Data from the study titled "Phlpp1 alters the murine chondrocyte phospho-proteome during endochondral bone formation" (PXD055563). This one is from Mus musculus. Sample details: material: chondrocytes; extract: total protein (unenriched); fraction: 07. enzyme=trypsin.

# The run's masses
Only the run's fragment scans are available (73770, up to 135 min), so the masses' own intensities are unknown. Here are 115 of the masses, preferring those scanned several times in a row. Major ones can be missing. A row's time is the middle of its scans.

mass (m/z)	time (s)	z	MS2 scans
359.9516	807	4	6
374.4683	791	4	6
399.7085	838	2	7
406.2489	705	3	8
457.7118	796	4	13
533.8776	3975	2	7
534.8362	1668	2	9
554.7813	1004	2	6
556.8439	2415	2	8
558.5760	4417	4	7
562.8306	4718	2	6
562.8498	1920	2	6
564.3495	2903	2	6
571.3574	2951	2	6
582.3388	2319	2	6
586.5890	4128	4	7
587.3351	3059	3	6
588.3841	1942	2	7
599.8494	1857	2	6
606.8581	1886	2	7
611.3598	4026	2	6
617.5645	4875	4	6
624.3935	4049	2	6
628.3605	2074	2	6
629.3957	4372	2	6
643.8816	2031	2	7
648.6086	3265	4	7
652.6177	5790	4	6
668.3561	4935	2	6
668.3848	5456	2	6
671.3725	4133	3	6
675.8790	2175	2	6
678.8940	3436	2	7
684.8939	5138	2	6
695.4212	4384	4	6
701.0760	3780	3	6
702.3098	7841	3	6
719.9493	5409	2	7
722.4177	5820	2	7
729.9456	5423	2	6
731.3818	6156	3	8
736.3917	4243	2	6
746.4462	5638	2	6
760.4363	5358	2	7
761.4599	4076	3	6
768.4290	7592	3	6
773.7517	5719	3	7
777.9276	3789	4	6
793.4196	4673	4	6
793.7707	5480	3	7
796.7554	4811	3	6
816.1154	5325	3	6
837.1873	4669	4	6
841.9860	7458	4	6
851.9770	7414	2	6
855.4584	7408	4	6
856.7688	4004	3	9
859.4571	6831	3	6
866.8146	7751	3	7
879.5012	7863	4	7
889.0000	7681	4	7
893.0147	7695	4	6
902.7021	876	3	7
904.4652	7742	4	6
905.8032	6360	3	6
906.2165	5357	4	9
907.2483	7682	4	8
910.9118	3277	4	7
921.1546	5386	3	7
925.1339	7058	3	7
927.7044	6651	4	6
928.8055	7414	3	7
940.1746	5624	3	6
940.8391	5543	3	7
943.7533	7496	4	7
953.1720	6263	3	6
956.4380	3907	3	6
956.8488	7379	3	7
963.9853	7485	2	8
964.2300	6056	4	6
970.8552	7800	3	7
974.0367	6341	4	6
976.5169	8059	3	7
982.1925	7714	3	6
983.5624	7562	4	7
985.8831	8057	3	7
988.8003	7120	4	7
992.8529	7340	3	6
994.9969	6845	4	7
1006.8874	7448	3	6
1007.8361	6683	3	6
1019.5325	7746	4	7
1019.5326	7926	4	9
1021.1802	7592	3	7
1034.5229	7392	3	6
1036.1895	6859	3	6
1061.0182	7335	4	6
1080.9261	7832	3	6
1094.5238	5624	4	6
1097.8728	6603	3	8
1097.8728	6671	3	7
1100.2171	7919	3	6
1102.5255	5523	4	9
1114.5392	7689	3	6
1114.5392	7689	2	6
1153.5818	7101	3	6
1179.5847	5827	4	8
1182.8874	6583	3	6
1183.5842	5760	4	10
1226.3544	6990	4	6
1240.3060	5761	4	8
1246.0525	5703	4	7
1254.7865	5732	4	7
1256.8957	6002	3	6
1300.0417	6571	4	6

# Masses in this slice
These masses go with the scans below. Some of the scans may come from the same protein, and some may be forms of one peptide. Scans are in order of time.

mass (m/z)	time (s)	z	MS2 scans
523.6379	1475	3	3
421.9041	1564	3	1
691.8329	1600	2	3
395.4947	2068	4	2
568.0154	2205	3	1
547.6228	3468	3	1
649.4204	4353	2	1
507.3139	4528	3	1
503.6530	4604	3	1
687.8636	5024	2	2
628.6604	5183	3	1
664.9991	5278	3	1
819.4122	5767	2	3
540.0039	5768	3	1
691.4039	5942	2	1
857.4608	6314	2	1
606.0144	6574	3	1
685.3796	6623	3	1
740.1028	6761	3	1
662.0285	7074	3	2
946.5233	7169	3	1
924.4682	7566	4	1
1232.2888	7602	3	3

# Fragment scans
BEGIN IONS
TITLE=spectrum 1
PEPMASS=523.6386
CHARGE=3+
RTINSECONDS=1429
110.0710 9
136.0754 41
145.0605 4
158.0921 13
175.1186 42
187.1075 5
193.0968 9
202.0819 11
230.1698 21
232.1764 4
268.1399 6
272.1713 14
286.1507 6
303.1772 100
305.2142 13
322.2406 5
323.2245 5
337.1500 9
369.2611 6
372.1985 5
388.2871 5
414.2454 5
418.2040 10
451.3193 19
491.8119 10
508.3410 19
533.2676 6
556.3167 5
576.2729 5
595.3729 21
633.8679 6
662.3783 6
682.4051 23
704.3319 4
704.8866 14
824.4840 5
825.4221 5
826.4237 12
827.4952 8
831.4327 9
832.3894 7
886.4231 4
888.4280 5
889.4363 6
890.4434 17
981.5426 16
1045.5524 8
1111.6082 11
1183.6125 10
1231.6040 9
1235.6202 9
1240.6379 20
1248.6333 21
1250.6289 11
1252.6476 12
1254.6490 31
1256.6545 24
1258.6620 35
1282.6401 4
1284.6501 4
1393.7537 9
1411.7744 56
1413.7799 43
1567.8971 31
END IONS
Assignments:
* 175.12 = y1+
* 303.18 = y3+
* 418.20 = y4+
* 576.27 = y6+
* 704.33 = y7+
* 832.39 = y8+
* 369.26 = b1++
* 633.87 = b6++
* 662.38 = b7++
* 158.09 = y1-NH3+
* 286.15 = y3-NH3+
* 305.21 = whole tag
Call: (tmtpro)-K(tmtpro)QQGTDGAR
Chance of being right: 99%
Alternative assignments: none
Source protein: Osteoclast-stimulating factor 1 (Ostf1, Q62422)

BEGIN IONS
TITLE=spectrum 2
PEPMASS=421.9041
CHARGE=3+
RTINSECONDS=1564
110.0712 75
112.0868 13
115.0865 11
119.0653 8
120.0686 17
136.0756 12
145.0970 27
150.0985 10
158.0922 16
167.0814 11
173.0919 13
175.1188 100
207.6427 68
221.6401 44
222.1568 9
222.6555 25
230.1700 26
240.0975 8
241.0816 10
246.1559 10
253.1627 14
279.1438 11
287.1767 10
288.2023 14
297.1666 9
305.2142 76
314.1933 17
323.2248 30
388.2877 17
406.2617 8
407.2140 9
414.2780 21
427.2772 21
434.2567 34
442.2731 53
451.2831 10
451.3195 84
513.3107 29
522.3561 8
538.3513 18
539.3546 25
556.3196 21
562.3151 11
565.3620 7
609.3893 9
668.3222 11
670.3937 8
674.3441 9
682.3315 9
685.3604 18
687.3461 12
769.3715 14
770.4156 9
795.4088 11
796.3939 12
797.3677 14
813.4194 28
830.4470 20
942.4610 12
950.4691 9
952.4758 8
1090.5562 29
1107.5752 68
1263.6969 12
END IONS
Assignments:
* 175.12 = y1+
* 222.66 = y3++
* 287.18 = y4++
* 830.45 = y6+
* 434.26 = b1+
* 562.32 = b2+
* 158.09 = y1-NH3+
* 314.19 = y2-NH3+
* 427.28 = y3-NH3+
* 556.32 = y4-NH3+
* 685.36 = y5-NH3+
* 813.42 = y6-NH3+
* 407.21 = y6-NH3++
* 406.26 = a1+
* 1263.70 = prec+
* 112.09 = immonium R-NH3
* 305.21 = whole tag
Call: (tmtpro)-EQEELRR
Chance of being right: 85%
Alternative assignments: none
Source protein: Paraspeckle component 1 (Pspc1, Q8R326) (or a close relative)

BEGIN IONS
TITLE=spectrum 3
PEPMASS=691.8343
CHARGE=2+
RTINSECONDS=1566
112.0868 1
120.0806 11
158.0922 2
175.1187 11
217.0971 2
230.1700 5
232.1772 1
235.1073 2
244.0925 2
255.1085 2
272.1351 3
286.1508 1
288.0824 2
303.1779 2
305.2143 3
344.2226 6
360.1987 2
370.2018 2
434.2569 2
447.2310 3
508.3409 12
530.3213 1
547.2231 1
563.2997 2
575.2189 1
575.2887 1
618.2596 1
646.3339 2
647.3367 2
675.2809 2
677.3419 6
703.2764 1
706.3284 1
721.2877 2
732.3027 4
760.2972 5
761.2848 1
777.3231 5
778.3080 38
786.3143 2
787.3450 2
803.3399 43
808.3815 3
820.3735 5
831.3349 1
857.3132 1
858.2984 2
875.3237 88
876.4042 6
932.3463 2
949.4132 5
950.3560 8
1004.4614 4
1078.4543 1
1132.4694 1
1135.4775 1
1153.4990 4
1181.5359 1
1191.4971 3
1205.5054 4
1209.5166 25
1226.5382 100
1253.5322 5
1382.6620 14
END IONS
Assignments:
* 175.12 = y1+
* 360.20 = y3+
* 447.23 = y4+
* 575.29 = y5+
* 706.33 = y6+
* 820.37 = y7+
* 949.41 = y8+
* 434.26 = b1+
* 563.30 = b2+
* 677.34 = b3+
* 808.38 = b4+
* 158.09 = y1-NH3+
* 272.14 = y2-NH3+
* 803.34 = y7-NH3+
* 1382.66 = prec+
* 112.09 = immonium R-NH3
* 305.21 = whole tag
Call: (tmtpro)-EENMQSANR
Chance of being right: 95%
Alternative assignments: none
Source protein: Peroxisome biogenesis factor 2 (Pex2, Q91YZ5)

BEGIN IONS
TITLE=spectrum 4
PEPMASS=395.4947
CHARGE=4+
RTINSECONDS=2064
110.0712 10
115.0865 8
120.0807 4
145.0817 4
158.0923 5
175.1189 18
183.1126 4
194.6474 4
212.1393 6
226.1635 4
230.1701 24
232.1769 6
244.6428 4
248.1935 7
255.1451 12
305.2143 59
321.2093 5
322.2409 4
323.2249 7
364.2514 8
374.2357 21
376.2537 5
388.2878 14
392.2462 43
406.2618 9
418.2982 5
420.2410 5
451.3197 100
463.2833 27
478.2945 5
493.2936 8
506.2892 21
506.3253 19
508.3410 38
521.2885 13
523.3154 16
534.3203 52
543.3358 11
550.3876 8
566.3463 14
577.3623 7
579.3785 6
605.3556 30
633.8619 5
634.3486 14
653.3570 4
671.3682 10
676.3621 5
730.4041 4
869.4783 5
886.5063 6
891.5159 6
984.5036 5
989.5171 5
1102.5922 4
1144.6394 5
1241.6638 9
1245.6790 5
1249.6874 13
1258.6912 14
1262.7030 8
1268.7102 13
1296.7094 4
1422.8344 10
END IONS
Assignments: none
Call: none found

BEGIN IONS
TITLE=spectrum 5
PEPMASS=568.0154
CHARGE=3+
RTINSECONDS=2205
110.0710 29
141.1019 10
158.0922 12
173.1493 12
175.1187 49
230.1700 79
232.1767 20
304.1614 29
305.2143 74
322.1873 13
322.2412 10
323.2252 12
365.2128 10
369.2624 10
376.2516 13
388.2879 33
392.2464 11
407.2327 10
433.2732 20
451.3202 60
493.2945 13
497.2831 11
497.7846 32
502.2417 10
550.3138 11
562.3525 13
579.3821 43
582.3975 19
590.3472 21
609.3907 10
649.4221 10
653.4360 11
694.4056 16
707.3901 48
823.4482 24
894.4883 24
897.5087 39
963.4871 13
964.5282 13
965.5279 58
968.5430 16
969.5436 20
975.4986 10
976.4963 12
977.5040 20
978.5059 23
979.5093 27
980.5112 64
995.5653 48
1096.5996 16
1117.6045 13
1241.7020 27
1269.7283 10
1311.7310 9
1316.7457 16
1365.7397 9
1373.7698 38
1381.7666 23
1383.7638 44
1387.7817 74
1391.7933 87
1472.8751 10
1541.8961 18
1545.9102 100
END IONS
Assignments:
* 451.32 = y1+
* 579.38 = y2+
* 694.41 = y3+
* 823.45 = y4+
* 894.49 = y5+
* 965.53 = y6+
* 369.26 = b1++
* 562.35 = y2-NH3+
* 305.21 = whole tag
Call: (tmtpro)-K(tmtpro)AAEDQK(tmtpro)
Chance of being right: 90%
Alternative assignments: none
Source protein: Nucleolar transcription factor 1 (Ubtf, P25976)

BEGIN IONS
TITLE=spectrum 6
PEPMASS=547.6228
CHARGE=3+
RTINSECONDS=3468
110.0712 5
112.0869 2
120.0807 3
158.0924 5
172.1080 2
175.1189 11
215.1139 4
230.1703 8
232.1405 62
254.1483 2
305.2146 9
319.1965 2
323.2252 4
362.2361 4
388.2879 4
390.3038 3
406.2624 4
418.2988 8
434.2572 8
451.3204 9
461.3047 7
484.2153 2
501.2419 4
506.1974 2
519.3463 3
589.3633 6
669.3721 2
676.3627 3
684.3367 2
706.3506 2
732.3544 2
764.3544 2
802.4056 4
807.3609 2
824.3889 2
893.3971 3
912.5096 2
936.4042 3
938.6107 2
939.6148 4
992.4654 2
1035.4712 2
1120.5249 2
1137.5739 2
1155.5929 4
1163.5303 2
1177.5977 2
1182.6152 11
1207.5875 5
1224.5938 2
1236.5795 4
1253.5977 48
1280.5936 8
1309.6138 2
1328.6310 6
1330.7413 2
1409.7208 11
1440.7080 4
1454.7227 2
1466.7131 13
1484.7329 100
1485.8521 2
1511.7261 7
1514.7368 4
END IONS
Assignments:
* 175.12 = y1+
* 232.14 = y2+
* 501.24 = y5+
* 802.41 = y8+
* 362.24 = b1+
* 461.30 = b2+
* 589.36 = b3+
* 1409.72 = b11+
* 158.09 = y1-NH3+
* 215.11 = y2-NH3+
* 484.22 = y5-NH3+
* 684.34 = y7-NH3+
* 936.40 = y9-NH3+
* 1035.47 = y10-NH3+
* 1163.53 = y11-NH3+
* 112.09 = immonium R-NH3
* 305.21 = whole tag
Call: (tmtpro)-GVQVETISPGDGR + a sodium ion in place of a proton (+21.982 Da) (site open)
Chance of being right: 90%
Alternative assignments: none
Source protein: Peptidyl-prolyl cis-trans isomerase FKBP1A (Fkbp1a, P26883)

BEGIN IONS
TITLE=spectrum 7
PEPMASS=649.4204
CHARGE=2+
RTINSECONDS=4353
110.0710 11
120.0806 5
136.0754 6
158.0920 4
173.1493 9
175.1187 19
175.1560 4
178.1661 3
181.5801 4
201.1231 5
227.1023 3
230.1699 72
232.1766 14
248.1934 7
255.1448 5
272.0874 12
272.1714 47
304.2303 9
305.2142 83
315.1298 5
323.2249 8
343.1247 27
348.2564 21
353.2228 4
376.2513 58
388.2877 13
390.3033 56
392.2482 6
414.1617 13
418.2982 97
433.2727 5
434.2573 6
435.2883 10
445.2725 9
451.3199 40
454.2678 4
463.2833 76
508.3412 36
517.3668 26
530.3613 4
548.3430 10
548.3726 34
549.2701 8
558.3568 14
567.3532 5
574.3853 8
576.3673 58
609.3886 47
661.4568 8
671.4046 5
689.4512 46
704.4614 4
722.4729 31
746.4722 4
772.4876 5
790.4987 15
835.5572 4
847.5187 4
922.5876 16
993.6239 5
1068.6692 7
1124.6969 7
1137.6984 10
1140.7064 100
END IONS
Assignments:
* 451.32 = y1+
* 508.34 = y2+
* 609.39 = y3+
* 722.47 = y4+
* 835.56 = y5+
* 922.59 = y6+
* 376.25 = b1+
* 463.28 = b2+
* 576.37 = b3+
* 689.45 = b4+
* 790.50 = b5+
* 847.52 = b6+
* 704.46 = y4-H2O+
* 353.22 = y4-NH3++
* 445.27 = b2-H2O+
* 558.36 = b3-H2O+
* 772.49 = b5-H2O+
* 348.26 = a1+
* 435.29 = a2+
* 548.37 = a3+
* 661.46 = a4+
* 201.12 = SI internal
* 305.21 = whole tag
Call: (tmtpro)-ASILTGK(tmtpro)
Chance of being right: 99%
Alternative assignments: none
Source protein: N-acetylglucosamine-6-sulfatase (Gns, Q8BFR4) (or a close relative)

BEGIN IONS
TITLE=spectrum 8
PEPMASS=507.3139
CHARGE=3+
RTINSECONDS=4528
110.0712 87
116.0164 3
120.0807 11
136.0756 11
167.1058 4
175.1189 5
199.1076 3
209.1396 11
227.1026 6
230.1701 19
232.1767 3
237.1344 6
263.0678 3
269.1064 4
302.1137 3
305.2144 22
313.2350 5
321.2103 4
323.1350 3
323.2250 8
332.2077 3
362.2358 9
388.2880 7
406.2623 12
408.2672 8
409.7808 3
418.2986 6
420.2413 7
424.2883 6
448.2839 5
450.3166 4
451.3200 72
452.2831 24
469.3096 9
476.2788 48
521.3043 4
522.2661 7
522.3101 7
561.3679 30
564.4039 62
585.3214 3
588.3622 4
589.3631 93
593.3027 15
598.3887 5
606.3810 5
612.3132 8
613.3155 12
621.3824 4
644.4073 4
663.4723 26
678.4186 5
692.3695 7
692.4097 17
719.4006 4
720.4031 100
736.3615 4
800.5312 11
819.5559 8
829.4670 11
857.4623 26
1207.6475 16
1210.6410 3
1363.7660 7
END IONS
Assignments:
* 451.32 = y1+
* 564.40 = y2+
* 663.47 = y3+
* 800.53 = y4+
* 362.24 = b1+
* 476.28 = b2+
* 589.36 = b3+
* 720.40 = b4+
* 857.46 = b5+
* 448.28 = a2+
* 561.37 = a3+
* 692.41 = a4+
* 829.47 = a5+
* 209.14 = HV-CO internal
* 237.13 = HV internal
* 269.11 = MH internal
* 110.07 = immonium H
* 305.21 = whole tag
Call: (tmtpro)-GNLMHVLK(tmtpro)
Chance of being right: 99%
Alternative assignments: none
Source protein: Receptor-interacting serine/threonine-protein kinase 1 (Ripk1, Q60855)

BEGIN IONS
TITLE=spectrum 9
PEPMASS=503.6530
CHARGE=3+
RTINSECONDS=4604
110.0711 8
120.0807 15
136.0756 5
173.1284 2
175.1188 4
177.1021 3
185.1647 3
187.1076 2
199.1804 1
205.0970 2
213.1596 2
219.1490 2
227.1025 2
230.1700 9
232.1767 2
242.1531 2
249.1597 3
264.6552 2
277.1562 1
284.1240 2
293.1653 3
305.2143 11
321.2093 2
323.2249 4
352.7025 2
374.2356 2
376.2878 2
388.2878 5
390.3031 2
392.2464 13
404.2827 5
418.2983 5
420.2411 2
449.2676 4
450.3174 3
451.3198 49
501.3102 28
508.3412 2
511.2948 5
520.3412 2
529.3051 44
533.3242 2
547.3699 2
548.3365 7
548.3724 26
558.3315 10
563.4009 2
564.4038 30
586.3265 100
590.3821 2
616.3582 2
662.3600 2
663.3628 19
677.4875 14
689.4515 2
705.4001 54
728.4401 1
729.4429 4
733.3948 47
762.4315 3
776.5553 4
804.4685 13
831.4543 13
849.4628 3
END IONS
Assignments:
* 451.32 = y1+
* 564.40 = y2+
* 677.49 = y3+
* 776.56 = y4+
* 392.25 = b1+
* 529.31 = b2+
* 586.33 = b3+
* 733.39 = b4+
* 511.29 = b2-H2O+
* 501.31 = a2+
* 558.33 = a3+
* 705.40 = a4+
* 177.10 = GF-CO internal
* 185.16 = VI-CO internal
* 205.10 = GF internal
* 213.16 = VI internal
* 110.07 = immonium H
* 120.08 = immonium F
* 305.21 = whole tag
Call: (tmtpro)-SHGFVILK(tmtpro)
Chance of being right: 99%
Alternative assignments: none
Source protein: Receptor-interacting serine/threonine-protein kinase 1 (Ripk1, Q60855)
Probable second peptide in the scan: (tmtpro)-SGVDVSLPK(tmtpro) (3+, m/z 503.98): b2+ 449.27, b3+ 548.34, y2+ 548.37, b4+ 663.36, b5+ 762.43, b6+ 849.46

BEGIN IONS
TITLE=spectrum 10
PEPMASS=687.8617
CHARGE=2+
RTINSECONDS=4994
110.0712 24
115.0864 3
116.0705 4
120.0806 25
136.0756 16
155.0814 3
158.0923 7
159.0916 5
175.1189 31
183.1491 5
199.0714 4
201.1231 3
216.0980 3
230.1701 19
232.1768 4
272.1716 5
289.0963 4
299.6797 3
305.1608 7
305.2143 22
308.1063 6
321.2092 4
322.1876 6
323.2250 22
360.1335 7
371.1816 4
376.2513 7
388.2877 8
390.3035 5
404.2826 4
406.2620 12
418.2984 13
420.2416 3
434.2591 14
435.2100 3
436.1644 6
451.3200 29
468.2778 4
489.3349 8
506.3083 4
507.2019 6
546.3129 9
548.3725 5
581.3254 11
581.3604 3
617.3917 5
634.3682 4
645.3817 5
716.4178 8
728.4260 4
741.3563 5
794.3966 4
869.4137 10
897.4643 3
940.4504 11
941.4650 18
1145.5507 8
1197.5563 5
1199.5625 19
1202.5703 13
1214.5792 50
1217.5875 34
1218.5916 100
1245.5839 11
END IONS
Assignments:
* 175.12 = y1+
* 322.19 = y2+
* 506.31 = y4+
* 634.37 = y5+
* 794.40 = y6+
* 941.47 = y7+
* 434.26 = b1+
* 581.33 = b2+
* 741.36 = b3+
* 869.41 = b4+
* 940.45 = b5+
* 158.09 = y1-NH3+
* 305.16 = y2-NH3+
* 406.26 = a1+
* 360.13 = C(cam)QA internal
* 436.16 = FC(cam)Q internal
* 507.20 = FC(cam)QA internal
* 120.08 = immonium F
* 305.21 = whole tag
Call: (tmtpro)-EFC(cam)QAIFR
Chance of being right: 99%
Alternative assignments: none
Source protein: Reversion-inducing cysteine-rich protein with Kazal motifs (Reck, Q9Z0J1)

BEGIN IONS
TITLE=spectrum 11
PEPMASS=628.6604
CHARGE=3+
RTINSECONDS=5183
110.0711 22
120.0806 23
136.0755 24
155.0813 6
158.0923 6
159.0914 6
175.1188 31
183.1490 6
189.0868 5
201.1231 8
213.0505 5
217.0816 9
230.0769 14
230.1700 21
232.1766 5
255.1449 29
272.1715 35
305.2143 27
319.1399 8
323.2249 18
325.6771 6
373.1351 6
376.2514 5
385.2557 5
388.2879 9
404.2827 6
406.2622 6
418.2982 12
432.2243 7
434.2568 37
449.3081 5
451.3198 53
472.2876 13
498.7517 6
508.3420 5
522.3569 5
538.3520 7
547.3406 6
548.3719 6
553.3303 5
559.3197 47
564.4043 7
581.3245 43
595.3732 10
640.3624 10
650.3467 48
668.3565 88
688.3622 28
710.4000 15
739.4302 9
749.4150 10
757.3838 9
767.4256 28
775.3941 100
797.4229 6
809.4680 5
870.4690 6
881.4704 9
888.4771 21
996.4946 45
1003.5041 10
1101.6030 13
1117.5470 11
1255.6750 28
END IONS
Assignments:
* 175.12 = y1+
* 272.17 = y2+
* 385.26 = y3+
* 472.29 = y4+
* 559.32 = y5+
* 688.36 = y6+
* 775.39 = y7+
* 888.48 = y8+
* 1003.50 = y9+
* 1117.55 = y10+
* 434.26 = b1+
* 581.32 = b2+
* 668.36 = b3+
* 767.43 = b4+
* 881.47 = b5+
* 996.49 = b6+
* 158.09 = y1-NH3+
* 255.14 = y2-NH3+
* 757.38 = y7-H2O+
* 870.47 = y8-H2O+
* 650.35 = b3-H2O+
* 749.42 = b4-H2O+
* 406.26 = a1+
* 553.33 = a2+
* 640.36 = a3+
* 739.43 = a4+
* 189.09 = SE-CO internal
* 201.12 = LS internal
* 217.08 = SE internal
* 230.08 = ND internal
* 120.08 = immonium F
* 305.21 = whole tag
Call: (tmtpro)-EFSVNDLSESSIPR
Chance of being right: 99%
Alternative assignments: none
Source protein: Motile sperm domain-containing protein 2 (Mospd2, Q9CWP6)

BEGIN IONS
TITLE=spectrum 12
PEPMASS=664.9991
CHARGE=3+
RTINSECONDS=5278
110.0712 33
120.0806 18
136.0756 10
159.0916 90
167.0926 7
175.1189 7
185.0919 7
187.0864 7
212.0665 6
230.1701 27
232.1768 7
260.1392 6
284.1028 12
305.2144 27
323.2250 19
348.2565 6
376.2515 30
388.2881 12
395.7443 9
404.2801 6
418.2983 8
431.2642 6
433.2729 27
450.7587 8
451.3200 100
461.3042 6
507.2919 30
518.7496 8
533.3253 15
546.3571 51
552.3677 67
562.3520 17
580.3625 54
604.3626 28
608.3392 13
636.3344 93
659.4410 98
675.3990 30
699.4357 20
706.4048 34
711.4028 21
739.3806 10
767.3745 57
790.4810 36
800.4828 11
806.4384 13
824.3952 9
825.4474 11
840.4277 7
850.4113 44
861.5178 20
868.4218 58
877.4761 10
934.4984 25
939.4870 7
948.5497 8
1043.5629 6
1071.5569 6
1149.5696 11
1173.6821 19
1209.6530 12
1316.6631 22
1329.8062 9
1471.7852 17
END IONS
Assignments:
* 451.32 = y1+
* 580.36 = y2+
* 711.40 = y3+
* 825.45 = y4+
* 939.49 = y5+
* 376.25 = b1+
* 507.29 = b2+
* 636.33 = b3+
* 767.37 = b4+
* 868.42 = b5+
* 562.35 = y2-H2O+
* 850.41 = b5-H2O+
* 348.26 = a1+
* 608.34 = a3+
* 739.38 = a4+
* 840.43 = a5+
* 159.09 = immonium W
* 305.21 = whole tag
Call: (tmtpro)-AMEMTWNNMEK(tmtpro)
Chance of being right: 99%
Alternative assignments: none
Source protein: Nucleolar transcription factor 1 (Ubtf, P25976)
Probable second peptide in the scan: (tmtpro)-QILMASGSTTFTK(tmtpro) (3+, m/z 665.05): b2+ 546.36, y2+ 552.37, b3+ 659.44, y3+ 699.44, b4+ 790.48, y4+ 800.48, b5+ 861.52, b6+ 948.55

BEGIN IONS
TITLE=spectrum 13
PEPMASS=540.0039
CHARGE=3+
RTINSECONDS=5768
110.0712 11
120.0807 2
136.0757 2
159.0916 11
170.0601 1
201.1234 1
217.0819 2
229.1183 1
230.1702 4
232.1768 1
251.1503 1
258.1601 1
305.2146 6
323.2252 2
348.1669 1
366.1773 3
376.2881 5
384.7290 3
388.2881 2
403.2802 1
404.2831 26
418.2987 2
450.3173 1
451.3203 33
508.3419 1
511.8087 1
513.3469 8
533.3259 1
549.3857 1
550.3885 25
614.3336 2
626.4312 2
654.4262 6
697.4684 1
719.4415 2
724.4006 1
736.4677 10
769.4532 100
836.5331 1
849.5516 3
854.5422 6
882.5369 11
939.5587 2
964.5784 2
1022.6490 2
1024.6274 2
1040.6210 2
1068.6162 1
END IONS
Assignments:
* 451.32 = y1+
* 550.39 = y2+
* 736.47 = y3+
* 849.55 = y4+
* 964.58 = y5+
* 404.28 = b1+
* 654.43 = b3+
* 769.45 = b4+
* 882.54 = b5+
* 1068.62 = b6+
* 719.44 = y3-NH3+
* 376.29 = a1+
* 513.35 = a2+
* 626.43 = a3+
* 854.54 = a5+
* 1040.62 = a6+
* 201.12 = LD-CO internal
* 229.12 = LD internal
* 251.15 = HL internal
* 366.18 = HLD internal
* 110.07 = immonium H
* 159.09 = immonium W
* 305.21 = whole tag
Call: (tmtpro)-VHLDLWVK(tmtpro)
Chance of being right: 99%
Alternative assignments: none
Source protein: Nucleolar transcription factor 1 (Ubtf, P25976)

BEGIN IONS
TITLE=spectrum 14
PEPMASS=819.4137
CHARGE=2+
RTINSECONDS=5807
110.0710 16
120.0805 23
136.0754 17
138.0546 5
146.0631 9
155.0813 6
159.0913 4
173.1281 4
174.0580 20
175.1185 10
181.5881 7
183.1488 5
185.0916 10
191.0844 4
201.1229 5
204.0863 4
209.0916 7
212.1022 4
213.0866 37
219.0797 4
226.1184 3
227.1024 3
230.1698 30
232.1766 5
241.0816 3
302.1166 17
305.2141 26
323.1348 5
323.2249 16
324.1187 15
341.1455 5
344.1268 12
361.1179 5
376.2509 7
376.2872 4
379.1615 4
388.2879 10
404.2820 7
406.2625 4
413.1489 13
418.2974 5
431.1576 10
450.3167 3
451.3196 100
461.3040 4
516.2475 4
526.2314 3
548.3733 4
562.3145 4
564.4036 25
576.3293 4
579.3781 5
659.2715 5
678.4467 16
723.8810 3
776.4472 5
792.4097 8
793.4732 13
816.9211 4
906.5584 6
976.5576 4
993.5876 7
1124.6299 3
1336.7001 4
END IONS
Assignments:
* 451.32 = y1+
* 564.40 = y2+
* 678.45 = y3+
* 793.47 = y4+
* 906.56 = y5+
* 993.59 = y6+
* 1124.63 = y7+
* 1336.70 = y9+
* 174.06 = b1+
* 302.12 = b2+
* 776.45 = y4-NH3+
* 976.56 = y6-NH3+
* 723.88 = y10-H2O++
* 146.06 = a1+
* 341.15 = QPD internal
* 344.13 = PDM internal
* 431.16 = PDMS internal
* 659.27 = PDMSLD internal
* 305.21 = whole tag
Call: (ac)-MQPDMSLDNIK(tmtpro)
Chance of being right: 99%
Alternative assignments: none
Source protein: Receptor-interacting serine/threonine-protein kinase 1 (Ripk1, Q60855)

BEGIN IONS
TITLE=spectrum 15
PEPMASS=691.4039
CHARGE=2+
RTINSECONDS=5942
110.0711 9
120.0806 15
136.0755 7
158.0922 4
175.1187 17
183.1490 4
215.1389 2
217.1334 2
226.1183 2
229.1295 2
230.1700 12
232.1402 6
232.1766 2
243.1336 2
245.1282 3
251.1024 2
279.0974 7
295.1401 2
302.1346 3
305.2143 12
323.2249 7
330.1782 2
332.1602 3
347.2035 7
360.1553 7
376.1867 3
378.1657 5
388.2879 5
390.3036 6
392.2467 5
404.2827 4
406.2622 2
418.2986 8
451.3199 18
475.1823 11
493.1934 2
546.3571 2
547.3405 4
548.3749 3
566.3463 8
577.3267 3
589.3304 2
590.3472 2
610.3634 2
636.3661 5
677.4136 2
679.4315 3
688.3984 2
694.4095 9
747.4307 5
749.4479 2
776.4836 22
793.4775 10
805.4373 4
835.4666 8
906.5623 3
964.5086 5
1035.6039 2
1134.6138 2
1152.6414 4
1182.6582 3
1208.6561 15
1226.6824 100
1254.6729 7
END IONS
Assignments:
* 175.12 = y1+
* 347.20 = y3+
* 589.33 = y5+
* 688.40 = y6+
* 835.47 = y7+
* 964.51 = y8+
* 418.30 = b1+
* 547.34 = b2+
* 694.41 = b3+
* 793.48 = b4+
* 906.56 = b5+
* 1035.60 = b6+
* 158.09 = y1-NH3+
* 229.13 = y2-NH3+
* 330.18 = y3-NH3+
* 390.30 = a1+
* 302.13 = ETA internal
* 376.19 = EFV internal
* 120.08 = immonium F
* 305.21 = whole tag
Call: (tmtpro)-IEFVIETAR
Chance of being right: 99%
Alternative assignments: none
Source protein: Probable E3 ubiquitin-protein ligase IRF2BPL (Irf2bpl, Q8K3X4)

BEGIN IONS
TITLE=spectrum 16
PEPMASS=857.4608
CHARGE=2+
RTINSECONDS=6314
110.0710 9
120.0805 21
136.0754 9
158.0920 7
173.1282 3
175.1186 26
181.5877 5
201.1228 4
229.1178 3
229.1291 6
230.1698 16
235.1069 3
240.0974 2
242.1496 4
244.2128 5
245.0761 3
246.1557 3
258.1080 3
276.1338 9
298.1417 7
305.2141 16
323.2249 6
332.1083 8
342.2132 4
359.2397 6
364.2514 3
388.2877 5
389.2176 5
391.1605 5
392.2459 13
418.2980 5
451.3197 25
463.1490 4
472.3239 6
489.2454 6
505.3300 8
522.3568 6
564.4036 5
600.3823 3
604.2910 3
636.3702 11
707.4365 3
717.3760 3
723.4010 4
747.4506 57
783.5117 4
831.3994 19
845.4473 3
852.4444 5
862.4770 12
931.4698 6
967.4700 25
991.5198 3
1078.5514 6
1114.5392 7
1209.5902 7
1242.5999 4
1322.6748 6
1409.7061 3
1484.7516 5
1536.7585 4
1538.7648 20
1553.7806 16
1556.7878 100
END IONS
Assignments:
* 175.12 = y1+
* 852.44 = y6+
* 967.47 = y7+
* 1209.59 = y9+
* 418.30 = b1+
* 505.33 = b2+
* 747.45 = b4+
* 862.48 = b5+
* 158.09 = y1-NH3+
* 1409.71 = b9-NH3+
* 136.08 = immonium Y
* 305.21 = whole tag
Call: (tmtpro)-LSLEDWTNYLR
Chance of being right: 55%
Alternative assignments: none
Source protein: Sulfatase 1 (Sulf1, A0A087WR86), if the peptide is right

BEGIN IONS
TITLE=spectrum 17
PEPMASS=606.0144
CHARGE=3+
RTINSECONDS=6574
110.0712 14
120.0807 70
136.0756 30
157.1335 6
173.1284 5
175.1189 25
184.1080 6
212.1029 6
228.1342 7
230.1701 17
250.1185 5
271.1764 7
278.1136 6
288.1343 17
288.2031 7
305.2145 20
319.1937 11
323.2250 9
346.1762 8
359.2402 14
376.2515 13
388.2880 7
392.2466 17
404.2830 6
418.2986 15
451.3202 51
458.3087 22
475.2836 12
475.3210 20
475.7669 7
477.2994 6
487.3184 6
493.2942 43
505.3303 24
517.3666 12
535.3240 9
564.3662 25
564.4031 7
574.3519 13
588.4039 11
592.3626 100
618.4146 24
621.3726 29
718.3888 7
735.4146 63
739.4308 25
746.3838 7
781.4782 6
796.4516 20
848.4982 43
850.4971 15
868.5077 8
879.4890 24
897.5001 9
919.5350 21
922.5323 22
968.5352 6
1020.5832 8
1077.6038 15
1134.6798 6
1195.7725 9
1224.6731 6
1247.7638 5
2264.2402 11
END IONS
Assignments:
* 175.12 = y1+
* 288.20 = y2+
* 359.24 = y3+
* 458.31 = y4+
* 621.37 = y5+
* 735.41 = y6+
* 848.50 = y7+
* 919.54 = y8+
* 1020.58 = y9+
* 1077.60 = y10+
* 1224.67 = y11+
* 392.25 = b1+
* 493.29 = b2+
* 592.36 = b3+
* 739.43 = b4+
* 796.45 = b5+
* 897.50 = b6+
* 968.54 = b7+
* 271.18 = y2-NH3+
* 718.39 = y6-NH3+
* 475.28 = b2-H2O+
* 574.35 = b3-H2O+
* 879.49 = b6-H2O+
* 564.37 = a3+
* 228.13 = LN internal
* 250.12 = NY-CO internal
* 278.11 = NY internal
* 120.08 = immonium F
* 136.08 = immonium Y
* 305.21 = whole tag
Call: (tmtpro)-STVFGTALNYVALR
Chance of being right: 99%
Alternative assignments: none
Source protein: Lanosterol synthase (Lss, Q8BLN5)

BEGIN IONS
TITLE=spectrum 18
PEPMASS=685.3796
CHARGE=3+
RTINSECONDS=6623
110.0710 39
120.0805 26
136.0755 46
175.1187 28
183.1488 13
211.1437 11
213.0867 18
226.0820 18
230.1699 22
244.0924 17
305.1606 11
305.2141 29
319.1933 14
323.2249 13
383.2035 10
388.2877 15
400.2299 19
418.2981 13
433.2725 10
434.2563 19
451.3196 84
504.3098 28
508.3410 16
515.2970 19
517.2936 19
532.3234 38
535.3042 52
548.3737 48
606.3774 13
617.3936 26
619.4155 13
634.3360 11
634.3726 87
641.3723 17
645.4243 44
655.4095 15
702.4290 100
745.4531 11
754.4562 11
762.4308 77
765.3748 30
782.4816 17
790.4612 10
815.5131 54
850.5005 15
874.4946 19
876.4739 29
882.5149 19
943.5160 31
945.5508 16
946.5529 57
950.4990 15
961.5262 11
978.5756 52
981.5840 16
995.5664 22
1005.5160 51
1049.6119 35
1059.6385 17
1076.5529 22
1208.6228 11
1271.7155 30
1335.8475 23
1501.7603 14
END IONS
Assignments:
* 175.12 = y1+
* 532.32 = y4+
* 702.43 = y6+
* 815.51 = y7+
* 978.58 = y8+
* 1049.61 = y9+
* 434.26 = b1+
* 535.30 = b2+
* 634.37 = b3+
* 762.43 = b4+
* 876.47 = b5+
* 1005.52 = b6+
* 1076.55 = b7+
* 305.16 = y2-NH3+
* 515.30 = y4-NH3+
* 517.29 = b2-H2O+
* 606.38 = a3+
* 183.15 = LP-CO internal
* 211.14 = LP internal
* 226.08 = NE-H2O internal
* 244.09 = NE internal
* 120.08 = immonium F
* 136.08 = immonium Y
* 305.21 = whole tag
Call: (tmtpro)-ETVQNEAYLGLPIFR
Chance of being right: 99%
Alternative assignments: none
Source protein: Splicing factor YJU2 (Yju2, Q9D6J3)

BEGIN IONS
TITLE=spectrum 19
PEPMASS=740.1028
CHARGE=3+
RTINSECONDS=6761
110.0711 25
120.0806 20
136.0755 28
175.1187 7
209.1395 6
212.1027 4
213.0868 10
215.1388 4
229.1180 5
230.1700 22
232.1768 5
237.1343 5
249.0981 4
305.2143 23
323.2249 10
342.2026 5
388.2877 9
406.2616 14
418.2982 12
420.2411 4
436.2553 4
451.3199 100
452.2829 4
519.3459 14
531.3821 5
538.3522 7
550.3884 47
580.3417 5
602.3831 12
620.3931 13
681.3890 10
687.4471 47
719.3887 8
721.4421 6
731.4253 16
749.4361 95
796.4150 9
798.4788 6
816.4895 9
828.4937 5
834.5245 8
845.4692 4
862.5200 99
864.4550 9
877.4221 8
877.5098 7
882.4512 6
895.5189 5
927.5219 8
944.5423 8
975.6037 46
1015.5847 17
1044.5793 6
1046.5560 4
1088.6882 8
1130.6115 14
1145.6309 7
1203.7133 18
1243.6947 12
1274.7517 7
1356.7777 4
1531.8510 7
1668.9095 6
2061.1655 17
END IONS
Assignments:
* 451.32 = y1+
* 550.39 = y2+
* 687.45 = y3+
* 816.49 = y4+
* 944.54 = y5+
* 1015.58 = y6+
* 1130.61 = y7+
* 1243.69 = y8+
* 1356.78 = y9+
* 406.26 = b1+
* 519.35 = b2+
* 620.39 = b3+
* 749.44 = b4+
* 862.52 = b5+
* 975.60 = b6+
* 1088.69 = b7+
* 1203.71 = b8+
* 1274.75 = b9+
* 1531.85 = b11+
* 1668.91 = b12+
* 798.48 = y4-H2O+
* 927.52 = y5-NH3+
* 602.38 = b3-H2O+
* 731.43 = b4-H2O+
* 721.44 = a4+
* 834.52 = a5+
* 209.14 = HV-CO internal
* 215.14 = LT internal
* 229.12 = LD internal
* 237.13 = HV internal
* 342.20 = ILD internal
* 110.07 = immonium H
* 305.21 = whole tag
Call: (tmtpro)-TLTELILDAQEHVK(tmtpro)
Chance of being right: 99%
Alternative assignments: none
Source protein: Nucleolar transcription factor 1 (Ubtf, P25976)

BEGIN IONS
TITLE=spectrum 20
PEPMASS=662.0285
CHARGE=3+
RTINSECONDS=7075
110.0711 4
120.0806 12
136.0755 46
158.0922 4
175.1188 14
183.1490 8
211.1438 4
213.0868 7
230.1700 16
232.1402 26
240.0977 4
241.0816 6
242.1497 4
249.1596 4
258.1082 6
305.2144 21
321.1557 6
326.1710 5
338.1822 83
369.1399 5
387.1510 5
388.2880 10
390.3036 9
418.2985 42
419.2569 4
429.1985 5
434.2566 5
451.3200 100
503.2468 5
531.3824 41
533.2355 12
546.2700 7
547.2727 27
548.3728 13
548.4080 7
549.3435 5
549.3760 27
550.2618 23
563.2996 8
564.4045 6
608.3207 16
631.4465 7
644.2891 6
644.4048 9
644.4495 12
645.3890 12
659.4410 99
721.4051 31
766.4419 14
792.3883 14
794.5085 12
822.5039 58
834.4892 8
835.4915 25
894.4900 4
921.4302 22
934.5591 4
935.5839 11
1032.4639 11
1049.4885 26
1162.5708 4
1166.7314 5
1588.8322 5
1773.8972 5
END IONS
Assignments:
* 175.12 = y1+
* 338.18 = y2+
* 550.26 = y4+
* 792.39 = y6+
* 921.43 = y7+
* 1049.49 = y8+
* 1162.57 = y9+
* 418.30 = b1+
* 531.38 = b2+
* 659.44 = b3+
* 822.50 = b4+
* 935.58 = b5+
* 158.09 = y1-NH3+
* 321.16 = y2-NH3+
* 533.24 = y4-NH3+
* 1032.46 = y8-NH3+
* 390.30 = a1+
* 631.45 = a3+
* 794.51 = a4+
* 183.15 = IP-CO internal
* 211.14 = IP internal
* 213.09 = PD internal
* 240.10 = QE-H2O internal
* 242.15 = LQ internal
* 258.11 = QE internal
* 326.17 = IPD internal
* 369.14 = QEE-H2O internal
* 387.15 = QEE internal
* 136.08 = immonium Y
* 305.21 = whole tag
Call: (tmtpro)-LLQYIQEEIPDYR
Chance of being right: 99%
Alternative assignments: none
Source protein: Phosphoribosyl pyrophosphate synthase-associated protein 2 (Prpsap2, Q8R574)

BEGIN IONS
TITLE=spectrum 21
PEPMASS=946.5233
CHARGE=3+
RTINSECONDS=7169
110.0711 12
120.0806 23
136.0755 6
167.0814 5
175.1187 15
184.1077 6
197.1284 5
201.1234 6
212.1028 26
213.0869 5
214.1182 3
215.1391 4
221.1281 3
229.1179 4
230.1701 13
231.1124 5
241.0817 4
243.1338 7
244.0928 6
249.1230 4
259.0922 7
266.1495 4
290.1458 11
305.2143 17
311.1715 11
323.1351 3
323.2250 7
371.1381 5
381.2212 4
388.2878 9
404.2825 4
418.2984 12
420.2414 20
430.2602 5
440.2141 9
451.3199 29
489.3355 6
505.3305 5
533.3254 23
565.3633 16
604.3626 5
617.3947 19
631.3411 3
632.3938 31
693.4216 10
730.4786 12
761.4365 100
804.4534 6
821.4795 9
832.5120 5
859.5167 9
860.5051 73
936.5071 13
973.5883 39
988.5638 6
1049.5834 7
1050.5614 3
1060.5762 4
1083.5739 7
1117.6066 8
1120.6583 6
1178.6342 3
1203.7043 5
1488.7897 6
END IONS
Assignments:
* 451.32 = y1+
* 565.36 = y2+
* 693.42 = y3+
* 821.48 = y4+
* 936.51 = y5+
* 1049.58 = y6+
* 1178.63 = y7+
* 1488.79 = y10+
* 420.24 = b1+
* 533.33 = b2+
* 632.39 = b3+
* 761.44 = b4+
* 860.51 = b5+
* 973.59 = b6+
* 1120.66 = b7+
* 804.45 = y4-NH3+
* 1203.70 = b8-H2O+
* 505.33 = a2+
* 832.51 = a5+
* 184.11 = PN-CO internal
* 201.12 = VE-CO internal
* 212.10 = PN internal
* 214.12 = NV internal
* 215.14 = EL-CO internal
* 221.13 = FT-CO internal
* 229.12 = VE internal
* 231.11 = FT-H2O internal
* 243.13 = EL internal
* 244.09 = N(deam)Q internal
* 249.12 = FT internal
* 311.17 = PNV internal
* 440.21 = PNVE internal
* 120.08 = immonium F
* 305.21 = whole tag
Call: (tmtpro)-DIVEVLFTQPNVELN(deam)QQNK(tmtpro)
Chance of being right: 99%
Alternative assignments: none
Source protein: Osteoclast-stimulating factor 1 (Ostf1, Q62422)

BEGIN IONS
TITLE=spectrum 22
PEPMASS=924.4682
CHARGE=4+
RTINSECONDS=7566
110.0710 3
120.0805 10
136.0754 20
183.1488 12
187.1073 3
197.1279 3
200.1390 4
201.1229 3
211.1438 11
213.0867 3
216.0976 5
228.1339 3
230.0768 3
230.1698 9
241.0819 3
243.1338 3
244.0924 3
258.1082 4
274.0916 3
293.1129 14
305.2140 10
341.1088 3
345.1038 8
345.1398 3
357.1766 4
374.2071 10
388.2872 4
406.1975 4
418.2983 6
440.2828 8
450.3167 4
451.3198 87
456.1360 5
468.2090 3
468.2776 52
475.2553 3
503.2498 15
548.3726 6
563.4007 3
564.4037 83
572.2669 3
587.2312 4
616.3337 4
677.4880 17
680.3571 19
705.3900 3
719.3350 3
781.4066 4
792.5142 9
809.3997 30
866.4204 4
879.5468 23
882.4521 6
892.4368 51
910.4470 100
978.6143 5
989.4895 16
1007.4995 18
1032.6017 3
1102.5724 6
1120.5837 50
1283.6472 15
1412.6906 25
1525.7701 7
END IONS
Assignments:
* 451.32 = y1+
* 564.40 = y2+
* 677.49 = y3+
* 792.51 = y4+
* 879.55 = y5+
* 978.61 = y6+
* 468.28 = b1+
* 680.36 = b3+
* 809.40 = b4+
* 910.45 = b5+
* 1007.50 = b6+
* 1120.58 = b7+
* 1283.65 = b8+
* 1412.69 = b9+
* 1525.77 = b10+
* 892.44 = b5-H2O+
* 989.49 = b6-H2O+
* 1102.57 = b7-H2O+
* 781.41 = a4+
* 882.45 = a5+
* 183.15 = PL-CO internal
* 187.11 = VS internal
* 200.14 = NL-CO internal
* 211.14 = PL internal
* 213.09 = PD internal
* 216.10 = SQ internal
* 228.13 = NL internal
* 230.08 = DN internal
* 243.13 = EI internal
* 244.09 = EN internal
* 258.11 = QE internal
* 293.11 = YE internal
* 345.10 = DND internal
* 345.14 = SQE internal
* 357.18 = ENL internal
* 374.21 = PLY internal
* 406.20 = LYE internal
* 475.26 = TPLY internal
* 503.25 = PLYE internal
* 616.33 = PLYEI internal
* 120.08 = immonium F
* 136.08 = immonium Y
* 305.21 = whole tag
Call: (tmtpro)-YPDETPLYEIFSQENLEDNDVSDILK(tmtpro)
Chance of being right: 99%
Alternative assignments: none
Source protein: RWD domain-containing protein 1 (Rwdd1, Q9CQK7)

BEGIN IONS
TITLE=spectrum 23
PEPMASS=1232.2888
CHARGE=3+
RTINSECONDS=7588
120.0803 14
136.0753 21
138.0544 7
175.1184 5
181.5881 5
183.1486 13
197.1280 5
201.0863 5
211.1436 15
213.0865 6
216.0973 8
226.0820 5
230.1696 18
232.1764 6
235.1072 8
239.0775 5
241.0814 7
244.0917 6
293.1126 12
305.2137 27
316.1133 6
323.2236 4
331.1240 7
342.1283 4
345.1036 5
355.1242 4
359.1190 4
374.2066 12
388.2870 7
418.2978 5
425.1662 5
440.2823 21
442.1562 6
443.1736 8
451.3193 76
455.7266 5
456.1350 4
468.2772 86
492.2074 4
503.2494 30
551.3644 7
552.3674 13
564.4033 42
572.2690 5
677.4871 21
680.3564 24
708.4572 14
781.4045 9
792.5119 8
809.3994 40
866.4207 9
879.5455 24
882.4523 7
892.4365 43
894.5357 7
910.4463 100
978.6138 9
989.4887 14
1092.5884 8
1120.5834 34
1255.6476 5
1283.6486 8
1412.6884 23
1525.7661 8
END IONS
The same neutral mass as scan 22, in a different charge state and at about the same time. Recurring here: that scan's b9+, b10+, y1+, y2+, y3+, y4+, y5+ and y6+.
Assignments:
* 451.32 = y1+
* 564.40 = y2+
* 677.49 = y3+
* 792.51 = y4+
* 879.55 = y5+
* 978.61 = y6+
* 468.28 = b1+
* 680.36 = b3+
* 809.40 = b4+
* 910.45 = b5+
* 1120.58 = b7+
* 1283.65 = b8+
* 1412.69 = b9+
* 1525.77 = b10+
* 892.44 = b5-H2O+
* 989.49 = b6-H2O+
* 781.40 = a4+
* 882.45 = a5+
* 1092.59 = a7+
* 1255.65 = a8+
* 183.15 = PL-CO internal
* 211.14 = PL internal
* 213.09 = PD internal
* 216.10 = SQ internal
* 226.08 = EN-H2O internal
* 235.11 = FS internal
* 244.09 = EN internal
* 293.11 = YE internal
* 342.13 = PDE internal
* 345.10 = DND internal
* 359.12 = EDN internal
* 374.21 = PLY internal
* 443.17 = PDET internal
* 492.21 = FSQE internal
* 503.25 = PLYE internal
* 120.08 = immonium F
* 136.08 = immonium Y
* 305.21 = whole tag
Call: (tmtpro)-YPDETPLYEIFSQENLEDNDVSDILK(tmtpro)
Chance of being right: 99%
Alternative assignments: none
Source protein: RWD domain-containing protein 1 (Rwdd1, Q9CQK7)

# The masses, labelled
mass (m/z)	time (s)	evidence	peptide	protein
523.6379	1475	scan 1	(tmtpro)-K(tmtpro)QQGTDGAR	Ostf1
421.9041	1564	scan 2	(tmtpro)-EQEELRR	Pspc1 (or a close relative)
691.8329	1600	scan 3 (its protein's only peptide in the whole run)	(tmtpro)-EENMQSANR	Pex2 (rests on one peptide)
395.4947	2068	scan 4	unlabelled	-
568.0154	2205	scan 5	(tmtpro)-K(tmtpro)AAEDQK(tmtpro)	Ubtf
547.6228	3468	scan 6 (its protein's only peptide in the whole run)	(tmtpro)-GVQVETISPGDGR plus a sodium ion in place of a proton (+21.982 Da), site not determined	Fkbp1a (rests on one peptide)
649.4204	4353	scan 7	(tmtpro)-ASILTGK(tmtpro)	Gns (or a close relative)
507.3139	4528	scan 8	(tmtpro)-GNLMHVLK(tmtpro)	Ripk1
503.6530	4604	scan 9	(tmtpro)-SHGFVILK(tmtpro)	Ripk1
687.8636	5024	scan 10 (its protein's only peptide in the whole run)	(tmtpro)-EFC(cam)QAIFR	Reck (rests on one peptide)
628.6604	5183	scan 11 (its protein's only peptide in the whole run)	(tmtpro)-EFSVNDLSESSIPR	Mospd2 (rests on one peptide)
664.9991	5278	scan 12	(tmtpro)-AMEMTWNNMEK(tmtpro)	Ubtf
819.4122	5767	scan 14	(ac)-MQPDMSLDNIK(tmtpro)	Ripk1
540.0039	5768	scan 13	(tmtpro)-VHLDLWVK(tmtpro)	Ubtf
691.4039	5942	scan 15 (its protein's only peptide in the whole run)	(tmtpro)-IEFVIETAR	Irf2bpl (rests on one peptide)
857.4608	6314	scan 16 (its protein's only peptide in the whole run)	(tmtpro)-LSLEDWTNYLR (uncertain)	Sulf1, if the peptide is right (rests on one peptide)
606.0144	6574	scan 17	(tmtpro)-STVFGTALNYVALR	Lss
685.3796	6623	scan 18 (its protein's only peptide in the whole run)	(tmtpro)-ETVQNEAYLGLPIFR	Yju2 (rests on one peptide)
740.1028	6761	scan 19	(tmtpro)-TLTELILDAQEHVK(tmtpro)	Ubtf
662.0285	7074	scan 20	(tmtpro)-LLQYIQEEIPDYR	Prpsap2
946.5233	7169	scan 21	(tmtpro)-DIVEVLFTQPNVELN(deam)QQNK(tmtpro)	Ostf1
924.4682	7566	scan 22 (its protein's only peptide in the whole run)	(tmtpro)-YPDETPLYEIFSQENLEDNDVSDILK(tmtpro)	Rwdd1 (rests on one peptide)
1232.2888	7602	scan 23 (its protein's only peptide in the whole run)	(tmtpro)-YPDETPLYEIFSQENLEDNDVSDILK(tmtpro)	Rwdd1 (rests on one peptide)

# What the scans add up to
- Scans 1 and 21: 2 peptides of Osteoclast-stimulating factor 1 (Ostf1, Q62422). These scans cover residues 120-138 and 192-200 of its 215 residues.
- Scans 5, 12, 13 and 19: 4 peptides of Nucleolar transcription factor 1 (Ubtf, P25976). These scans cover residues 84-97, 514-524, 533-539 and 628-635 of its 765 residues.
- Scans 8, 9 and 14: 3 peptides of Receptor-interacting serine/threonine-protein kinase 1 (Ripk1, Q60855). These scans cover residues 1-11, 38-45 and 98-105 of its 656 residues.